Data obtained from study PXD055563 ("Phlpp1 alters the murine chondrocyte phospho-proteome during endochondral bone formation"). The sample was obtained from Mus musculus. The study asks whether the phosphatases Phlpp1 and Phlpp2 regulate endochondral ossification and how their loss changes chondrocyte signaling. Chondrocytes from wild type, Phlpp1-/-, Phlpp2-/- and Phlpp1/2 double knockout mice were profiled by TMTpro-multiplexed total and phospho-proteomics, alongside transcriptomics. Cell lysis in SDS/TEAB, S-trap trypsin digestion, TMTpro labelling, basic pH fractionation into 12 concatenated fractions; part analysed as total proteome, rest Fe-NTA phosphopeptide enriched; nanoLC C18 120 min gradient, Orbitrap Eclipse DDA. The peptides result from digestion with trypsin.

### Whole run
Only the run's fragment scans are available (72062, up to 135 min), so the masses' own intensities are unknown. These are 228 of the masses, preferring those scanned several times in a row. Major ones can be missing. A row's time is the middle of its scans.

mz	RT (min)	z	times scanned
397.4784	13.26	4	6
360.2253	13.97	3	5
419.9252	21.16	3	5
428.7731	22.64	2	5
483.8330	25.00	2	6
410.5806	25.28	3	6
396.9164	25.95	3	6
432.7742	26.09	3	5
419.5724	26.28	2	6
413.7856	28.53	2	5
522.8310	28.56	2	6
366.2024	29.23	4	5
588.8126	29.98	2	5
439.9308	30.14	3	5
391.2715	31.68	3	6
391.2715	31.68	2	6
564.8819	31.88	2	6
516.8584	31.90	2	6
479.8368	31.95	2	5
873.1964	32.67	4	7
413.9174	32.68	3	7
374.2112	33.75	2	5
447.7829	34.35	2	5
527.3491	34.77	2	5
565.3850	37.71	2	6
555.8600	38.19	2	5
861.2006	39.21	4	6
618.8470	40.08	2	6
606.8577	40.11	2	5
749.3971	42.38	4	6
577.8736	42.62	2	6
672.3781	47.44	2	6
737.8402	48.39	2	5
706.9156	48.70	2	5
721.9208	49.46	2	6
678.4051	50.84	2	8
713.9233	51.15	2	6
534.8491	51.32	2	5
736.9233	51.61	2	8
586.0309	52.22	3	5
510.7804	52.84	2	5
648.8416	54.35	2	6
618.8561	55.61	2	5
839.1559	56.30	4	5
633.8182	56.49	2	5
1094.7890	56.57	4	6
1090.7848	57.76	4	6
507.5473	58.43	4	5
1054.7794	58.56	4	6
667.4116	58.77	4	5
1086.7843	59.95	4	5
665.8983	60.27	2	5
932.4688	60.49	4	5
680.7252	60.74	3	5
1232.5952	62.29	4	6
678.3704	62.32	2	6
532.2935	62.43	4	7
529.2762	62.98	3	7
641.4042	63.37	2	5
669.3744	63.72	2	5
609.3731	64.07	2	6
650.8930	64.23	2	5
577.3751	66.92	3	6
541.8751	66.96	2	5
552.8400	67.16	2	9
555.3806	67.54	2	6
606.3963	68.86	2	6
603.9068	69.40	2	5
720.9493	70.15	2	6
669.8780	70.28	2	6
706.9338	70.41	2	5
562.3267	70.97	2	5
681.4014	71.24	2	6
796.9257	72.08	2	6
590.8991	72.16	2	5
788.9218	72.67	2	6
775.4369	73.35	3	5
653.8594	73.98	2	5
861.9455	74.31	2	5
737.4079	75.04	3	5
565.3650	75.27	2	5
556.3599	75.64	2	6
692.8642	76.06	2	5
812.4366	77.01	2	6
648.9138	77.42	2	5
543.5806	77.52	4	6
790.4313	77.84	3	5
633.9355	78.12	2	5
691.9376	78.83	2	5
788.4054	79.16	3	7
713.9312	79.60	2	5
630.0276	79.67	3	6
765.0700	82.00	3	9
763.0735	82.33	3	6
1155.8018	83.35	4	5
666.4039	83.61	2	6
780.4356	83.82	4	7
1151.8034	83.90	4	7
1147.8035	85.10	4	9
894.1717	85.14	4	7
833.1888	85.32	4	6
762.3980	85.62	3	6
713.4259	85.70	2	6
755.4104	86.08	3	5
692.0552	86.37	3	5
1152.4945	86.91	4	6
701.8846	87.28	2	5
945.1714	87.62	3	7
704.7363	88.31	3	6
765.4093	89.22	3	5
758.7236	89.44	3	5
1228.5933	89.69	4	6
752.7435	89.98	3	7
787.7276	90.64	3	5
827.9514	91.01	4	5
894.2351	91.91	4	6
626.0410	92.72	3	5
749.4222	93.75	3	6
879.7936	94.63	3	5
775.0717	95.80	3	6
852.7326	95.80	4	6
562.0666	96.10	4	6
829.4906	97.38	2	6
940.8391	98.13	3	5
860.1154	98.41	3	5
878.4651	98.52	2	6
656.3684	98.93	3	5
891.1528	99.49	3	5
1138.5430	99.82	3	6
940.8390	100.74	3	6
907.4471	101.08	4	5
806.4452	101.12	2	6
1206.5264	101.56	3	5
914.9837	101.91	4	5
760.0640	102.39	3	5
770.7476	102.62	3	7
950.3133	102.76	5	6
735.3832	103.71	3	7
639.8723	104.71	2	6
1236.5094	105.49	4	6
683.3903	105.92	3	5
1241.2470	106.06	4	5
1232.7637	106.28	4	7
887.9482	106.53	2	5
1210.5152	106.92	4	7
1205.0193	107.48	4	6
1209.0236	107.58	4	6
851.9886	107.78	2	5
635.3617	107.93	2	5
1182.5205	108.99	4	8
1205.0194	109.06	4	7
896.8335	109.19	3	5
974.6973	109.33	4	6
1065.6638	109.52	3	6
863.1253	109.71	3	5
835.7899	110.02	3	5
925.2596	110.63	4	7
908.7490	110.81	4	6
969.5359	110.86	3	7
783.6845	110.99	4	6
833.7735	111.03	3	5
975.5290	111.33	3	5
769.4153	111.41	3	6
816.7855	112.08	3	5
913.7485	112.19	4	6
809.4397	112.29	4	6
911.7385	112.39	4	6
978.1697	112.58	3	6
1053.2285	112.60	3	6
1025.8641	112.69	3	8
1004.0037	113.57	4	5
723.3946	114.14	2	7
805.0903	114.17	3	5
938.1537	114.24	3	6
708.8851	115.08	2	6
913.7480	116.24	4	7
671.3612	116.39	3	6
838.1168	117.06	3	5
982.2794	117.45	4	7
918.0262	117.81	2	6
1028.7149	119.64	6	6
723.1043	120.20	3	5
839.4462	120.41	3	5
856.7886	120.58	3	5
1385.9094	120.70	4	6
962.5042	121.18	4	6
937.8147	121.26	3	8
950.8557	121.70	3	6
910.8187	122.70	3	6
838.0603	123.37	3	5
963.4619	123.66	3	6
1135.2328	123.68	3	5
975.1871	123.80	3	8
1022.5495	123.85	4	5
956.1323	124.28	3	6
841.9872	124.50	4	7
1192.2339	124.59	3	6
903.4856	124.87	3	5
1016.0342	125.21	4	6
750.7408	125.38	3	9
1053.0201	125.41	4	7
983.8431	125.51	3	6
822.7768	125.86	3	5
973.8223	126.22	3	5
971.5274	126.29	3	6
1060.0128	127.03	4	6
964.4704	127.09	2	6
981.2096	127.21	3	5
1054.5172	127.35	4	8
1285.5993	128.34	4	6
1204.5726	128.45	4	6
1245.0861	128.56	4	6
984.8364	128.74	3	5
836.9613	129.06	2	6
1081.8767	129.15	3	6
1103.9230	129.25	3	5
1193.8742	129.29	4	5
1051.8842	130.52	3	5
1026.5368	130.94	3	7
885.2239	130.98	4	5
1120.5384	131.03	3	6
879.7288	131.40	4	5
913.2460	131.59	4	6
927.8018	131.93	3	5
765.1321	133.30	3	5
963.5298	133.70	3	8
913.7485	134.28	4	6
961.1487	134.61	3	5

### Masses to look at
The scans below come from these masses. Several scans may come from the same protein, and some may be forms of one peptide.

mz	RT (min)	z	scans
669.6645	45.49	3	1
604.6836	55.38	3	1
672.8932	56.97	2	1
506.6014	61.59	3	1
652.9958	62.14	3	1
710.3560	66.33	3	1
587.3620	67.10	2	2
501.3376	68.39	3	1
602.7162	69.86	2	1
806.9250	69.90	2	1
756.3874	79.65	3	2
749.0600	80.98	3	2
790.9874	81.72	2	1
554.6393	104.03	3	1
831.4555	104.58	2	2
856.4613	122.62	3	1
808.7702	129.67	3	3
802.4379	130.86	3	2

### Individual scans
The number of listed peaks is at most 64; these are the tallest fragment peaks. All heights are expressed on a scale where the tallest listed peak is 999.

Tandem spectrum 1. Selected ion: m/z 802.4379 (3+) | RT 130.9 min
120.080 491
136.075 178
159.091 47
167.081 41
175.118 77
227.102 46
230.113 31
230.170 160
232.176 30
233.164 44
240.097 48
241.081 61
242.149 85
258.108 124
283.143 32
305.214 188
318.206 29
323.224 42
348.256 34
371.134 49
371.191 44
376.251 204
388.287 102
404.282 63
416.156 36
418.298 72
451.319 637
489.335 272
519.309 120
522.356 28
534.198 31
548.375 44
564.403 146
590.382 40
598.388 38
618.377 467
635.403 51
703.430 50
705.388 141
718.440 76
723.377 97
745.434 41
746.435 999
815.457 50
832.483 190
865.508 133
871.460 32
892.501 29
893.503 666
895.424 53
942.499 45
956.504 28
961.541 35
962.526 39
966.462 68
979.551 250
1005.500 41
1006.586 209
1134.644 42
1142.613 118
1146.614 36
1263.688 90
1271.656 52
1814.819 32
Interpretation: (+304.21)-ALEQFLQEYFD(-18.01)GNLK(+304.21) (prob. 90%)
Identified fragments: [(120.080, "immonium F"), (136.075, "immonium Y"), (230.113, "int. EQ-CO"), (240.097, "int. EQ-H2O"), (242.149, "int. LQ"), (258.108, "int. EQ"), (305.214, "tag ion"), (348.256, "a1"), (371.191, "int. LEQ"), (376.251, "b1"), (416.156, "int. FD(-18.01)GN"), (451.319, "y1"), (489.335, "b2"), (564.403, "y2"), (590.382, "a3"), (618.377, "b3"), (718.440, "y4-NH3"), (746.435, "b4"), (815.457, "y5-NH3"), (832.483, "y5"), (865.508, "a5"), (893.503, "b5"), (961.541, "y6-H2O"), (962.526, "y6-NH3"), (979.551, "y6"), (1006.586, "b6"), (1134.644, "b7"), (1142.613, "y7"), (1263.688, "b8"), (1271.656, "y8")]

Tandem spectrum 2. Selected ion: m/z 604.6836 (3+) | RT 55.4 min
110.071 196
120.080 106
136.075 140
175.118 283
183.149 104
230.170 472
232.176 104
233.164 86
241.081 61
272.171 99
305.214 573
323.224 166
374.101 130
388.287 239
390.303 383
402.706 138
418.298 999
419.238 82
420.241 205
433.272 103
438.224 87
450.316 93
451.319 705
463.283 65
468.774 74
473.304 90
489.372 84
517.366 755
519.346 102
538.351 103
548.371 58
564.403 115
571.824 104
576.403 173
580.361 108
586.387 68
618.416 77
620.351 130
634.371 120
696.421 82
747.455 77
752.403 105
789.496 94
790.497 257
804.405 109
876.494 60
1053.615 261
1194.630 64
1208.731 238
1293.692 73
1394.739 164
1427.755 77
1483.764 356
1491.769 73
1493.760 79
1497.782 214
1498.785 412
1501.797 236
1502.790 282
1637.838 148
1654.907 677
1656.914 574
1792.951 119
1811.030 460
Interpretation: (+304.21)-LTVEEEEAK(+304.21)R (prob. 99%)
Identified fragments: [(175.118, "y1"), (305.214, "tag ion"), (390.303, "a1"), (418.298, "b1"), (468.774, "y5²⁺"), (519.346, "b2"), (618.416, "b3"), (747.455, "b4"), (876.494, "b5"), (1194.630, "y7"), (1293.692, "y8"), (1394.739, "y9")]

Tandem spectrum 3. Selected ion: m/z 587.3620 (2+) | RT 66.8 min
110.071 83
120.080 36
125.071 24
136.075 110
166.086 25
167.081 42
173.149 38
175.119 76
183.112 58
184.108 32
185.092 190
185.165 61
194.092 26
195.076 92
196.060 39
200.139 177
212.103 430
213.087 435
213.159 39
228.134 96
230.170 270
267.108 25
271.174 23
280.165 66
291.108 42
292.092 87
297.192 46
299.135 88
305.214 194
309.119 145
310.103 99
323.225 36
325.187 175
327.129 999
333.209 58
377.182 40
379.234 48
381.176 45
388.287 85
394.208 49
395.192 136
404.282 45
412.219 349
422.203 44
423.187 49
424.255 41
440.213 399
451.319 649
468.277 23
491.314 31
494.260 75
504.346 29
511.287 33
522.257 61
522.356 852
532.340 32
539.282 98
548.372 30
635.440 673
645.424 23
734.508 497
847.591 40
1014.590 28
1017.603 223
Interpretation: DPNIVIAK(+304.21) (prob. 99%)
Identified fragments: [(184.108, "int. PN-CO"), (185.092, "a2"), (185.165, "int. IV-CO"), (195.076, "b2-H2O"), (200.139, "int. NI-CO"), (212.103, "int. PN"), (213.087, "b2"), (213.159, "int. IV"), (228.134, "int. NI"), (299.135, "a3"), (305.214, "tag ion"), (309.119, "b3-H2O"), (310.103, "b3-NH3"), (325.187, "int. PNI"), (327.129, "b3"), (412.219, "a4"), (422.203, "b4-H2O"), (423.187, "b4-NH3"), (424.255, "int. PNIV"), (440.213, "b4"), (451.319, "y1"), (504.346, "y2-H2O"), (511.287, "a5"), (522.257, "b5-NH3"), (522.356, "y2"), (539.282, "b5"), (635.440, "y3"), (734.508, "y4"), (847.591, "y5")]

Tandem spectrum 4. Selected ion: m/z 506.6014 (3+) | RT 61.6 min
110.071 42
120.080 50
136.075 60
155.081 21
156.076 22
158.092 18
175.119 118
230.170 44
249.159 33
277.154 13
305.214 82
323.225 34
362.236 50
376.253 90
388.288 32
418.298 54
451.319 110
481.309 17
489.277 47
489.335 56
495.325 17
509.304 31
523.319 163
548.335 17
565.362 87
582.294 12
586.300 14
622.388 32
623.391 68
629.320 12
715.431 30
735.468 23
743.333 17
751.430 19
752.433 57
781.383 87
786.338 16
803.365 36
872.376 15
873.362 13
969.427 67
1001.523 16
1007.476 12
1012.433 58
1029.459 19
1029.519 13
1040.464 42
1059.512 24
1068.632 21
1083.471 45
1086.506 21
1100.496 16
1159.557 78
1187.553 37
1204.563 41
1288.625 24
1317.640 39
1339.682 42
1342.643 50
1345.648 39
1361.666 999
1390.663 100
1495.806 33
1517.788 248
Interpretation: (+304.21)-LAPEYEAAATR, carrying a sodium ion in place of a proton (+21.982 Da) at an undetermined site (prob. 90%)
Identified fragments: [(136.075, "immonium Y"), (158.092, "y1-NH3"), (175.119, "y1"), (305.214, "tag ion"), (418.298, "b1"), (489.277, "y5"), (489.335, "b2"), (781.383, "y7"), (1001.523, "a6"), (1012.433, "y9-NH3"), (1029.459, "y9"), (1029.519, "b6"), (1083.471, "y10-NH3"), (1100.496, "y10"), (1517.788, "prec")]

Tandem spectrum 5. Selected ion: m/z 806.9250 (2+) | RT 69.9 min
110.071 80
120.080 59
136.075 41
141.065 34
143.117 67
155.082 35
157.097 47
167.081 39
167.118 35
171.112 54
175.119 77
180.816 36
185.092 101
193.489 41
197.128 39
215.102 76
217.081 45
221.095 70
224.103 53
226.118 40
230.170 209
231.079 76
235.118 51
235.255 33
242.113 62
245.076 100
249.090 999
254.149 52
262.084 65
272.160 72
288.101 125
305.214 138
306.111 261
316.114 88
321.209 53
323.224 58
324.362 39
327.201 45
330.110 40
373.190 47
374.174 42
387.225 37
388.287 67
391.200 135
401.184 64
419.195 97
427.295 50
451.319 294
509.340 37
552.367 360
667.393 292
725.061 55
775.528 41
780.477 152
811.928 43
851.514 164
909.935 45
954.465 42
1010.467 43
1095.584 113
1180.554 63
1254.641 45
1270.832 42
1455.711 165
Interpretation: M(+15.99)TGLVDEAIDTK(+304.21) (prob. 99%)
Identified fragments: [(143.117, "int. GL-CO"), (171.112, "int. GL"), (185.092, "b2-CH4SO"), (215.102, "int. VD"), (217.081, "int. DT"), (221.095, "a2"), (231.079, "b2-H2O"), (242.113, "b3-CH4SO"), (245.076, "int. DE"), (249.090, "b2"), (254.149, "int. TGL-H2O"), (272.160, "int. TGL"), (288.101, "b3-H2O"), (305.214, "tag ion"), (306.111, "b3"), (316.114, "int. DEA"), (391.200, "a4"), (401.184, "b4-H2O"), (419.195, "b4"), (451.319, "y1"), (552.367, "y2"), (667.393, "y3"), (780.477, "y4"), (851.514, "y5"), (1095.584, "y7")]

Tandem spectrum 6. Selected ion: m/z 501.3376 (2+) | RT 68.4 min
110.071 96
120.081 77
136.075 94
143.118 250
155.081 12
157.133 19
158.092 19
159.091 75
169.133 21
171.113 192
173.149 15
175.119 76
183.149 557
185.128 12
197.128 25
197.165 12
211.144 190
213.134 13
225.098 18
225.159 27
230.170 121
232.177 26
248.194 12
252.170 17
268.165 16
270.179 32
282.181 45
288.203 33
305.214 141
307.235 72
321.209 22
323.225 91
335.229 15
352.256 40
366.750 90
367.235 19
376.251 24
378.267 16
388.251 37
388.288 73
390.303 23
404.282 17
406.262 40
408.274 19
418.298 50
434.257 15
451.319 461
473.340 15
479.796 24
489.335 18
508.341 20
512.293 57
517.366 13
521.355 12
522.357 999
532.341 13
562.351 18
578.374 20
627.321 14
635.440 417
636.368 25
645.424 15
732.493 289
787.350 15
Interpretation: GIVPLAK(+304.21) (prob. 90%)
Identified fragments: [(143.118, "a2"), (157.133, "int. LA-CO"), (169.133, "int. VP-CO"), (171.113, "b2"), (183.149, "int. PL-CO"), (185.128, "int. LA"), (197.128, "int. VP"), (211.144, "int. PL"), (252.170, "b3-H2O"), (270.179, "b3"), (282.181, "int. PLA"), (305.214, "tag ion"), (366.750, "y4²⁺"), (367.235, "b4"), (451.319, "y1"), (522.357, "y2"), (635.440, "y3"), (732.493, "y4")]

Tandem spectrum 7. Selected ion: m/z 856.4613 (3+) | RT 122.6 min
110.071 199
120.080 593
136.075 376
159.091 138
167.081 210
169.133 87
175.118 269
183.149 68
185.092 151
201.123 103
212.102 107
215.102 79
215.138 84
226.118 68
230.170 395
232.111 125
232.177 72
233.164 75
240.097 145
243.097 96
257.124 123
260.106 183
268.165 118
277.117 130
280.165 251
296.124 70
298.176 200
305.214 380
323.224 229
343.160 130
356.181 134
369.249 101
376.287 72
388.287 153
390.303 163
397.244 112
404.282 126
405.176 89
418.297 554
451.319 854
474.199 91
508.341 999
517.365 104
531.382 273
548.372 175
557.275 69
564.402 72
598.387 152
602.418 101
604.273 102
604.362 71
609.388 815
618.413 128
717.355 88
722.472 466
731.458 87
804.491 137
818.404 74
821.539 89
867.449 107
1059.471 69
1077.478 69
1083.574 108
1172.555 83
Interpretation: FEQQALTGDSLPSLVC(+57.02)VITGK(+304.21) (prob. 99%)
Identified fragments: [(120.080, "immonium F"), (277.117, "b2"), (280.165, "int. SLP-H2O"), (298.176, "int. SLP"), (305.214, "tag ion"), (397.244, "int. PSLV"), (405.176, "b3"), (451.319, "y1"), (508.341, "y2"), (557.275, "int. PSLVC(+57.02)"), (604.273, "b5"), (609.388, "y3"), (717.355, "b6"), (722.472, "y4"), (818.404, "b7"), (821.539, "y5"), (1059.471, "b10-H2O"), (1077.478, "b10"), (1172.555, "b11-H2O")]

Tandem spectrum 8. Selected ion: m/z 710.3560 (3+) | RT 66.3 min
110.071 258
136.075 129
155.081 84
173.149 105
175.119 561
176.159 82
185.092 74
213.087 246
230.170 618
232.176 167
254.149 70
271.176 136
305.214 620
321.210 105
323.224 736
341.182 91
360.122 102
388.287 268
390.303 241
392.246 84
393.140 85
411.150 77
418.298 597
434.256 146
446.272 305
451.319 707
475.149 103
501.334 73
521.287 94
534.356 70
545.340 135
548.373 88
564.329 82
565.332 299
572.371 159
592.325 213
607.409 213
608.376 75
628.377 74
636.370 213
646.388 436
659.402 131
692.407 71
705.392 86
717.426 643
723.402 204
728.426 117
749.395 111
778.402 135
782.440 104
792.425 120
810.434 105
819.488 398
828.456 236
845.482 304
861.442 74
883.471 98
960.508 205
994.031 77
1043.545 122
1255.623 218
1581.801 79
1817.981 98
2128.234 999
Interpretation: (+304.21)-IM(+15.99)ASSPDM(+15.99)DQATVSALR (prob. 99%)
Identified fragments: [(175.119, "y1"), (271.176, "y2-NH3"), (305.214, "tag ion"), (360.122, "int. PDM(+15.99)"), (390.303, "a1"), (418.298, "b1"), (446.272, "y4"), (475.149, "int. PDM(+15.99)D"), (501.334, "b2-CH4SO"), (545.340, "y5"), (565.332, "b2"), (572.371, "b3-CH4SO"), (608.376, "a3"), (628.377, "y6-H2O"), (636.370, "b3"), (646.388, "y6"), (659.402, "b4-CH4SO"), (705.392, "b4-H2O"), (717.426, "y7"), (723.402, "b4"), (782.440, "a5"), (792.425, "b5-H2O"), (810.434, "b5"), (828.456, "y8-NH3"), (845.482, "y8"), (960.508, "y9"), (1043.545, "y10-CH4SO"), (1255.623, "y12-CH4SO")]
Probably mixed in: (+304.21)-ESAWTK(+304.21)PDGVK(+304.21)/3 at m/z 710.75, with y1 451.319, b2 521.287, b3 592.325, y3 607.409, b4 778.402, y5 819.488

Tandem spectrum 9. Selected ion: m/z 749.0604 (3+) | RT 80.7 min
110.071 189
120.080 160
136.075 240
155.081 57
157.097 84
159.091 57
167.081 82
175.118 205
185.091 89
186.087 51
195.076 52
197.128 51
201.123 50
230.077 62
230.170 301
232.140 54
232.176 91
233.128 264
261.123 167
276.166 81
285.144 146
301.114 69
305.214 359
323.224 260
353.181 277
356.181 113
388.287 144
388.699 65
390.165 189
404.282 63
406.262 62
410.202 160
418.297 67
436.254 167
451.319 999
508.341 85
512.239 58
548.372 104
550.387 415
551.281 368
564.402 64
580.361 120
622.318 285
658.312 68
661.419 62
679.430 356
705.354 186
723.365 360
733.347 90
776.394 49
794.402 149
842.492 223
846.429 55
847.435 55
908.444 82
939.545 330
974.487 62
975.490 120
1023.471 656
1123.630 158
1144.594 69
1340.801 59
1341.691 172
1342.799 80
Interpretation: (+304.21)-MDATANDVPSPYEVK(+304.21) (prob. 99%)
Identified fragments: [(136.075, "immonium Y"), (157.097, "int. PS-CO"), (167.081, "int. PS-H2O"), (185.091, "int. PS"), (186.087, "int. AN"), (197.128, "int. VP"), (230.077, "int. ND"), (233.128, "int. PY-CO"), (261.123, "int. PY"), (301.114, "int. AND"), (305.214, "tag ion"), (390.165, "int. PYE"), (436.254, "b1"), (451.319, "y1"), (550.387, "y2"), (551.281, "b2"), (622.318, "b3"), (661.419, "y3-H2O"), (679.430, "y3"), (705.354, "b4-H2O"), (723.365, "b4"), (776.394, "b5-H2O"), (794.402, "b5"), (842.492, "y4"), (908.444, "b6"), (939.545, "y5"), (1023.471, "b7"), (1123.630, "y7")]

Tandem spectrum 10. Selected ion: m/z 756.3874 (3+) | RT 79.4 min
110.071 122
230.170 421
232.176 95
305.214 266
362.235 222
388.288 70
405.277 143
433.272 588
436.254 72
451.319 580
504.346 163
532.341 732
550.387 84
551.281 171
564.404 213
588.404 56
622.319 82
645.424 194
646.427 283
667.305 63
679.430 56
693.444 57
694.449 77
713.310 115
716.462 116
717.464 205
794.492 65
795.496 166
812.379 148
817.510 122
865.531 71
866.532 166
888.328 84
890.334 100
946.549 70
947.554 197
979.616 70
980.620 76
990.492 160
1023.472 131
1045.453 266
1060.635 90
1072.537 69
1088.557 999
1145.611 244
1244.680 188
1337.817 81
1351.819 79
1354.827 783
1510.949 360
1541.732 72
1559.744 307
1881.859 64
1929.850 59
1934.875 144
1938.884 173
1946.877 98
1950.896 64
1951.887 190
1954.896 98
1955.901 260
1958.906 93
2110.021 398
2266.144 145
Interpretation: (+304.21)-MDATANDVPSPYEVK(+304.21) plus a sodium ion in place of a proton (+21.982 Da), site not determined (prob. 40%)
Identified fragments: [(305.214, "tag ion"), (436.254, "b1"), (451.319, "y1"), (550.387, "y2"), (551.281, "b2"), (622.319, "b3"), (1023.472, "b7"), (1145.611, "y7"), (1244.680, "y8")]

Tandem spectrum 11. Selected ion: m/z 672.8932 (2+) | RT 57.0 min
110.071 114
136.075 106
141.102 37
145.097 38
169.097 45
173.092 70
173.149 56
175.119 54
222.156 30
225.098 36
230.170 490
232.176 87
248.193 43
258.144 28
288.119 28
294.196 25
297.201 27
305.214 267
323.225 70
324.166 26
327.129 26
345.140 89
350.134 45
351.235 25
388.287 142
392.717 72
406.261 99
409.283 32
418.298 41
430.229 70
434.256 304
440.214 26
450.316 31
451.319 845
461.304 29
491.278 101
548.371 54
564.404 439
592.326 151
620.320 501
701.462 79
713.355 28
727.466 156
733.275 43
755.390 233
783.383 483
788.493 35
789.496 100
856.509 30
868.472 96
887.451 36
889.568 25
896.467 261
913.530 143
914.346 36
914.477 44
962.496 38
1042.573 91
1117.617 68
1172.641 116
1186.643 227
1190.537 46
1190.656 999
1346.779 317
Interpretation: TADGIVSHLK(+304.21) (prob. 99%)
Identified fragments: [(110.071, "immonium H"), (145.097, "a2"), (173.092, "b2"), (288.119, "b3"), (305.214, "tag ion"), (324.166, "int. VSH"), (327.129, "b4-H2O"), (345.140, "b4"), (440.214, "b5-H2O"), (451.319, "y1"), (564.404, "y2"), (701.462, "y3"), (788.493, "y4")]

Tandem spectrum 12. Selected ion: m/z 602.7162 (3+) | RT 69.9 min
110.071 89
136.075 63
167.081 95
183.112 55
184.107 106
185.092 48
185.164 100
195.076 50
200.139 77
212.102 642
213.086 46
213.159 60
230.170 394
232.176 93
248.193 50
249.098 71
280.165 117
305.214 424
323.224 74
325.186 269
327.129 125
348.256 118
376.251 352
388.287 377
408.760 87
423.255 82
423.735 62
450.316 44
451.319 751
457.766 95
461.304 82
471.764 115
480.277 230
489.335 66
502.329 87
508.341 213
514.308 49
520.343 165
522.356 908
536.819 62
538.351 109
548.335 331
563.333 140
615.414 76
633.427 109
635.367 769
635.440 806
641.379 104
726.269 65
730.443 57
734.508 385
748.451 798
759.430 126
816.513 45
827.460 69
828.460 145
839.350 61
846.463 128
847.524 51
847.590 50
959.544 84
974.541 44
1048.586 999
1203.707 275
Relative to scan 3, the neutral mass is about 632.42 Da heavier. Shared peaks include that scan's y1, y2, y3, y4 and y5. Shifted by that mass: that scan's b3 to 959.544 (b6 here).
Interpretation: LSK(+304.21)DPNIVIAK(+304.21) (prob. 99%)
Identified fragments: [(183.112, "b2-H2O"), (305.214, "tag ion"), (325.186, "int. PNI"), (327.129, "int. DPN"), (423.255, "b5²⁺"), (451.319, "y1"), (471.764, "b6-NH3²⁺"), (480.277, "b6²⁺"), (522.356, "y2"), (536.819, "b7²⁺"), (615.414, "b3-H2O"), (633.427, "b3"), (635.367, "int. SK(+304.21)D"), (635.440, "y3"), (730.443, "b4-H2O"), (734.508, "y4"), (748.451, "b4"), (759.430, "int. K(+304.21)DPN"), (847.590, "y5"), (959.544, "b6")]

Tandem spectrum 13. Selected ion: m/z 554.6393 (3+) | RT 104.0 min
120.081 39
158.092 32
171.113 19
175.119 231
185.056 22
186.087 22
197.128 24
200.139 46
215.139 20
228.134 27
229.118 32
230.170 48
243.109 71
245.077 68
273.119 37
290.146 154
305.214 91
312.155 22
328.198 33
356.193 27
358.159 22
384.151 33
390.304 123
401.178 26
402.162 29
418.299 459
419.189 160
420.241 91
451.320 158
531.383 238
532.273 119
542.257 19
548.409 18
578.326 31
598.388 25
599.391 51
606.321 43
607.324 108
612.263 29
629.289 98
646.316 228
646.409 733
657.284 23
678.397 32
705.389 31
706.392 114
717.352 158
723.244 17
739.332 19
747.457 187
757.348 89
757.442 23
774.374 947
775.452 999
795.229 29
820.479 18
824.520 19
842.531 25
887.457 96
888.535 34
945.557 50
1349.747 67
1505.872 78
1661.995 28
Interpretation: (+304.21)-ILDEIGANIEDR (prob. 99%)
Identified fragments: [(158.092, "y1-NH3"), (171.113, "int. IG"), (175.119, "y1"), (186.087, "int. AN"), (200.139, "int. NI-CO"), (228.134, "int. NI"), (229.118, "int. LD"), (243.109, "int. GAN"), (245.077, "int. DE"), (273.119, "y2-NH3"), (290.146, "y2"), (305.214, "tag ion"), (356.193, "int. IGAN"), (358.159, "int. LDE"), (390.304, "a1"), (401.178, "y3-H2O"), (402.162, "y3-NH3"), (418.299, "b1"), (419.189, "y3"), (531.383, "b2"), (532.273, "y4"), (629.289, "y5-NH3"), (646.316, "y5"), (646.409, "b3"), (717.352, "y6"), (747.457, "a4"), (757.348, "y7-NH3"), (757.442, "b4-H2O"), (774.374, "y7"), (775.452, "b4"), (887.457, "y8"), (888.535, "b5"), (945.557, "b6")]

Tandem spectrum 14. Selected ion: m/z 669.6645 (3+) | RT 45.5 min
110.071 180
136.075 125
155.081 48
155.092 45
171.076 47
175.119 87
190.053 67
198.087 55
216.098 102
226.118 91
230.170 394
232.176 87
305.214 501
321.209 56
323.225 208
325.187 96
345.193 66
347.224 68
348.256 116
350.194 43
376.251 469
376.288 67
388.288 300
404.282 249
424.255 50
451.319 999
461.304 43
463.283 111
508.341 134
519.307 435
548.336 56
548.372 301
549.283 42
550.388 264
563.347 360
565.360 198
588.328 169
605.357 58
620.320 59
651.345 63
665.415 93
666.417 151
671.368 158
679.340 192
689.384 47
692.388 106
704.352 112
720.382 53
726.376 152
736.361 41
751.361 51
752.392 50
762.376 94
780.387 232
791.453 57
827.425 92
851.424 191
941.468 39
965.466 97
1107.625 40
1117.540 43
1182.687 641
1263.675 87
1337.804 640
Interpretation: (+304.21)-VDC(+57.02)TANTNTC(+57.02)N(+0.98)K(+304.21) (prob. 90%); else (+304.21)-VDC(+57.02)TANTN(+0.98)TC(+57.02)NK(+304.21) (prob. 5%)
These differ only in where the modification sits.
Identified fragments under the best match: [(305.214, "tag ion"), (376.288, "a1"), (404.282, "b1"), (451.319, "y1"), (519.307, "b2"), (548.336, "y2-H2O"), (651.345, "a3"), (679.340, "b3"), (726.376, "y3"), (752.392, "a4"), (762.376, "b4-H2O"), (780.387, "b4"), (827.425, "y4"), (851.424, "b5"), (941.468, "y5"), (965.466, "b6")]

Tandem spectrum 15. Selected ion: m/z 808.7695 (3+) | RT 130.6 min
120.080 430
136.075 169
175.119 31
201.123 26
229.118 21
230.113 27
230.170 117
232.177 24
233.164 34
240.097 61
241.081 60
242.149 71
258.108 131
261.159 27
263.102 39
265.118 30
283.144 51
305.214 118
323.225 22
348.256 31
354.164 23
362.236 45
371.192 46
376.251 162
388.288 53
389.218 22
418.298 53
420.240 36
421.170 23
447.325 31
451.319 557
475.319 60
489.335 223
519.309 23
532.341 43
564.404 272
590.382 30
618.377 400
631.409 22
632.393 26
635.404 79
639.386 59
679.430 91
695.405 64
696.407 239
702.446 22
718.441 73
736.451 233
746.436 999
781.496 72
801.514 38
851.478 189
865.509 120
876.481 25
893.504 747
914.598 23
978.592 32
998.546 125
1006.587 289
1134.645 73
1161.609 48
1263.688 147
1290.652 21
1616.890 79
Compared with scan 1, this peptide measures about 18.99 Da heavier. The peaks in common include scan 1's b3, b4, b5, b6, b7, b8, y1 and y2. Moved by the same mass: that scan's y5 to 851.478, y6 to 998.546, y7 to 1161.609, y8 to 1290.652.
Interpretation: (+304.21)-ALEQFLQEYFDGN(+0.98)LK(+304.21) (prob. 99%)
Identified fragments: [(120.080, "immonium F"), (136.075, "immonium Y"), (201.123, "int. N(+0.98)L-CO"), (229.118, "int. N(+0.98)L"), (230.113, "int. EQ-CO"), (233.164, "int. FL-CO"), (240.097, "int. EQ-H2O"), (242.149, "int. LQ"), (258.108, "int. EQ"), (261.159, "int. FL"), (263.102, "int. FD"), (305.214, "tag ion"), (348.256, "a1"), (371.192, "int. LEQ"), (376.251, "b1"), (389.218, "int. QFL"), (421.170, "int. QEY"), (451.319, "y1"), (489.335, "b2"), (564.404, "y2"), (590.382, "a3"), (618.377, "b3"), (679.430, "y3"), (718.441, "y4-H2O"), (736.451, "y4"), (746.436, "b4"), (851.478, "y5"), (865.509, "a5"), (876.481, "b5-NH3"), (893.504, "b5"), (978.592, "a6"), (998.546, "y6"), (1006.587, "b6"), (1134.645, "b7"), (1161.609, "y7"), (1263.688, "b8"), (1290.652, "y8")]

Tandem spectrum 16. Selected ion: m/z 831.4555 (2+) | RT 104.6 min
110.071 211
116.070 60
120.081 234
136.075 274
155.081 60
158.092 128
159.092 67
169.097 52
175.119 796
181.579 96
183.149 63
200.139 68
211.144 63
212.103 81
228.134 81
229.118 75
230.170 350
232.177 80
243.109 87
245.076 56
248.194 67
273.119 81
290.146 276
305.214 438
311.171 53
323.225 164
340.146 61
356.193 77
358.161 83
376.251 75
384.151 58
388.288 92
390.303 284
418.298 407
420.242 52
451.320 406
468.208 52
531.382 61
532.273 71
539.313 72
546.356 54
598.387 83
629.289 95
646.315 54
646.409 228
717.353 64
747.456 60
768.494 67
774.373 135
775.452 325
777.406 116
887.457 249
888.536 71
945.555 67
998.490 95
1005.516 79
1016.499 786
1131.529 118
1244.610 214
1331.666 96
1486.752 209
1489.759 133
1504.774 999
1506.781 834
The same neutral mass as scan 13, at another charge. Shared peaks include that scan's b6, y1, y2, y4, y5, y6, y7 and y8.
Interpretation: (+304.21)-ILDEIGANIEDR (prob. 99%)
Identified fragments: [(158.092, "y1-NH3"), (175.119, "y1"), (200.139, "int. NI-CO"), (228.134, "int. NI"), (229.118, "int. LD"), (243.109, "int. GAN"), (245.076, "int. DE"), (273.119, "y2-NH3"), (290.146, "y2"), (305.214, "tag ion"), (356.193, "int. IGAN"), (358.161, "int. LDE"), (390.303, "a1"), (418.298, "b1"), (531.382, "b2"), (532.273, "y4"), (629.289, "y5-NH3"), (646.315, "y5"), (646.409, "b3"), (717.353, "y6"), (747.456, "a4"), (774.373, "y7"), (775.452, "b4"), (887.457, "y8"), (888.536, "b5"), (945.555, "b6"), (998.490, "y9-H2O"), (1016.499, "y9"), (1131.529, "y10"), (1244.610, "y11")]

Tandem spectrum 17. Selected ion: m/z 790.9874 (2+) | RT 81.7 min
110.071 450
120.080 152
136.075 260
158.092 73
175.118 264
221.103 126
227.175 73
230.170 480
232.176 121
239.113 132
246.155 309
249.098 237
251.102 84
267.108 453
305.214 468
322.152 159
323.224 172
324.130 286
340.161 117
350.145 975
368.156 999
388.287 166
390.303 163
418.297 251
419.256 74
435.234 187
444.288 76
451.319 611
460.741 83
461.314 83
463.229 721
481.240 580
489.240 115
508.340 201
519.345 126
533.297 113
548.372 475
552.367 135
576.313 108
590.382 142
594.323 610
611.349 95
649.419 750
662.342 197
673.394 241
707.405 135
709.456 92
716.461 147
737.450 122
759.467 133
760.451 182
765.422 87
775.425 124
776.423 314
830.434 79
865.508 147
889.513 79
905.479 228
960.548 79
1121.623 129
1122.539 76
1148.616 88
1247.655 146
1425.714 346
Interpretation: (+304.21)-LTAFQPAPK(+304.21) (prob. 99%)
Identified fragments: [(120.080, "immonium F"), (305.214, "tag ion"), (390.303, "a1"), (418.297, "b1"), (451.319, "y1"), (519.345, "b2"), (548.372, "y2"), (590.382, "b3"), (709.456, "a4"), (716.461, "y4"), (737.450, "b4"), (865.508, "b5")]

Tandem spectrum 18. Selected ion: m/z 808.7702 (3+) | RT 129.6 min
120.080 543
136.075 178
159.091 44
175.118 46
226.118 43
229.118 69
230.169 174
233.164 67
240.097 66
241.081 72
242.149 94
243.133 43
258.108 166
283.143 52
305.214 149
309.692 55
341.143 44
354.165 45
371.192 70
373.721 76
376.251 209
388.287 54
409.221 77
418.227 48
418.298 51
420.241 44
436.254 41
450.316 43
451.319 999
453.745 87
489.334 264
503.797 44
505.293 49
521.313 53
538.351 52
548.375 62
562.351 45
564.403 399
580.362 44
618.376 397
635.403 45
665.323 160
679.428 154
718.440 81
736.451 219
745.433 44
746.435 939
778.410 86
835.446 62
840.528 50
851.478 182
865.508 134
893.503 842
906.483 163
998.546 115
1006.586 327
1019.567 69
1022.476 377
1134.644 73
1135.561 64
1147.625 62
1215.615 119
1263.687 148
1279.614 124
Same precursor as scan 15. The peaks in common include scan 15's b7, b8, y1, y2, y3, y4, y5 and y6.
Interpretation: (+304.21)-ALEQFLQEYFDGN(+0.98)LK(+304.21) (prob. 99%)
Identified fragments: [(120.080, "immonium F"), (136.075, "immonium Y"), (229.118, "int. N(+0.98)L"), (240.097, "int. EQ-H2O"), (242.149, "int. LQ"), (243.133, "int. LE"), (258.108, "int. EQ"), (305.214, "tag ion"), (371.192, "int. LEQ"), (376.251, "b1"), (451.319, "y1"), (489.334, "b2"), (564.403, "y2"), (618.376, "b3"), (679.428, "y3"), (718.440, "y4-H2O"), (736.451, "y4"), (746.435, "b4"), (851.478, "y5"), (865.508, "a5"), (893.503, "b5"), (998.546, "y6"), (1006.586, "b6"), (1134.644, "b7"), (1263.687, "b8")]

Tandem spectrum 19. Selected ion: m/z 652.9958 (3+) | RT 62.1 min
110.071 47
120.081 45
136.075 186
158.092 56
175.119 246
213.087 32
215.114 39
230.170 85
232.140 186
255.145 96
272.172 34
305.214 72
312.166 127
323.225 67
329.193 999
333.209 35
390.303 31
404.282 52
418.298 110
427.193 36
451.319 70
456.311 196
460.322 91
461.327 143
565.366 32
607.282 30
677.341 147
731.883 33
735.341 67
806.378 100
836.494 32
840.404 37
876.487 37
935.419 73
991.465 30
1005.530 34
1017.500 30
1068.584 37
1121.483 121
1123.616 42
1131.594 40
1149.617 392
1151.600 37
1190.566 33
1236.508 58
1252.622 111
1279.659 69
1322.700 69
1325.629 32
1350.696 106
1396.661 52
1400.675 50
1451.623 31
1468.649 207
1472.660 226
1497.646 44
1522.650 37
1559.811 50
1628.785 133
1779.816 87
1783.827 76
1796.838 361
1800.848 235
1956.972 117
Interpretation: (+304.21)-IFRDGEEAGAYDGPR (prob. 99%)
Identified fragments: [(120.081, "immonium F"), (136.075, "immonium Y"), (158.092, "y1-NH3"), (175.119, "y1"), (255.145, "y2-NH3"), (272.172, "y2"), (305.214, "tag ion"), (312.166, "y3-NH3"), (329.193, "y3"), (390.303, "a1"), (418.298, "b1"), (427.193, "y4-NH3"), (565.366, "b2"), (607.282, "y5"), (735.341, "y7"), (806.378, "y8"), (836.494, "b4"), (876.487, "b5-NH3"), (935.419, "y9"), (1005.530, "b6-NH3"), (1121.483, "y11"), (1151.600, "b7"), (1236.508, "y12"), (1279.659, "b9"), (1322.700, "a10"), (1350.696, "b10"), (1522.650, "y14-NH3"), (1628.785, "b12"), (1956.972, "prec")]

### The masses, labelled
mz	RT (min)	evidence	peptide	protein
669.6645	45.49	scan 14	(+304.21)-VDC(+57.02)TANTNTC(+57.02)N(+0.98)K(+304.21) (site uncertain)	Pdia3
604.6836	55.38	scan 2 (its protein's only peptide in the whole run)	(+304.21)-LTVEEEEAK(+304.21)R	Slc8a3 (or a close relative) (rests on one peptide)
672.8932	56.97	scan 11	TADGIVSHLK(+304.21)	Pdia3
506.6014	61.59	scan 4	(+304.21)-LAPEYEAAATR with a sodium ion in place of a proton (+21.982 Da); the site is not settled	Pdia3
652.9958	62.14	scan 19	(+304.21)-IFRDGEEAGAYDGPR	Pdia3
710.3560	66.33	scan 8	(+304.21)-IM(+15.99)ASSPDM(+15.99)DQATVSALR	Pycr1
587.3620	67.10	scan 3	DPNIVIAK(+304.21)	Pdia3
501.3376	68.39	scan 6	GIVPLAK(+304.21)	Pdia3
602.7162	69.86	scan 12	LSK(+304.21)DPNIVIAK(+304.21)	Pdia3
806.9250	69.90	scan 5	M(+15.99)TGLVDEAIDTK(+304.21)	Vcl
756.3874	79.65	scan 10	(+304.21)-MDATANDVPSPYEVK(+304.21) and a sodium ion in place of a proton (+21.982 Da), position not fixed by the fragments (only a guess)	Pdia3, if the peptide is right
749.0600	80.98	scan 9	(+304.21)-MDATANDVPSPYEVK(+304.21)	Pdia3
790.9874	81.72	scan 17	(+304.21)-LTAFQPAPK(+304.21)	Pycr1
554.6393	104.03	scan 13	(+304.21)-ILDEIGANIEDR	Pycr1
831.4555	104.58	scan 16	(+304.21)-ILDEIGANIEDR	Pycr1
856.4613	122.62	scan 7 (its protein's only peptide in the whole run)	FEQQALTGDSLPSLVC(+57.02)VITGK(+304.21)	Alg1 (rests on one peptide)
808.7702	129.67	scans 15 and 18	(+304.21)-ALEQFLQEYFDGN(+0.98)LK(+304.21)	Pdia3
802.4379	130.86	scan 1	(+304.21)-ALEQFLQEYFD(-18.01)GNLK(+304.21)	Pdia3

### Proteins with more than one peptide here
- Scans 1, 3, 4, 6, 9, 11, 12, 14, 15, 18 and 19: 9 peptides of Protein disulfide-isomerase A3 (Pdia3, P27773). These scans cover residues 63-73, 76-94, 105-129, 348-362 and 423-448 of its 505 residues. Scan 10 may belong here too.
- Scans 8, 13, 16 and 17: 3 peptides of Pyrroline-5-carboxylate reductase 1, mitochondrial (Pycr1, Q922W5). These scans cover residues 30-46, 78-89 and 108-116 of its 309 residues.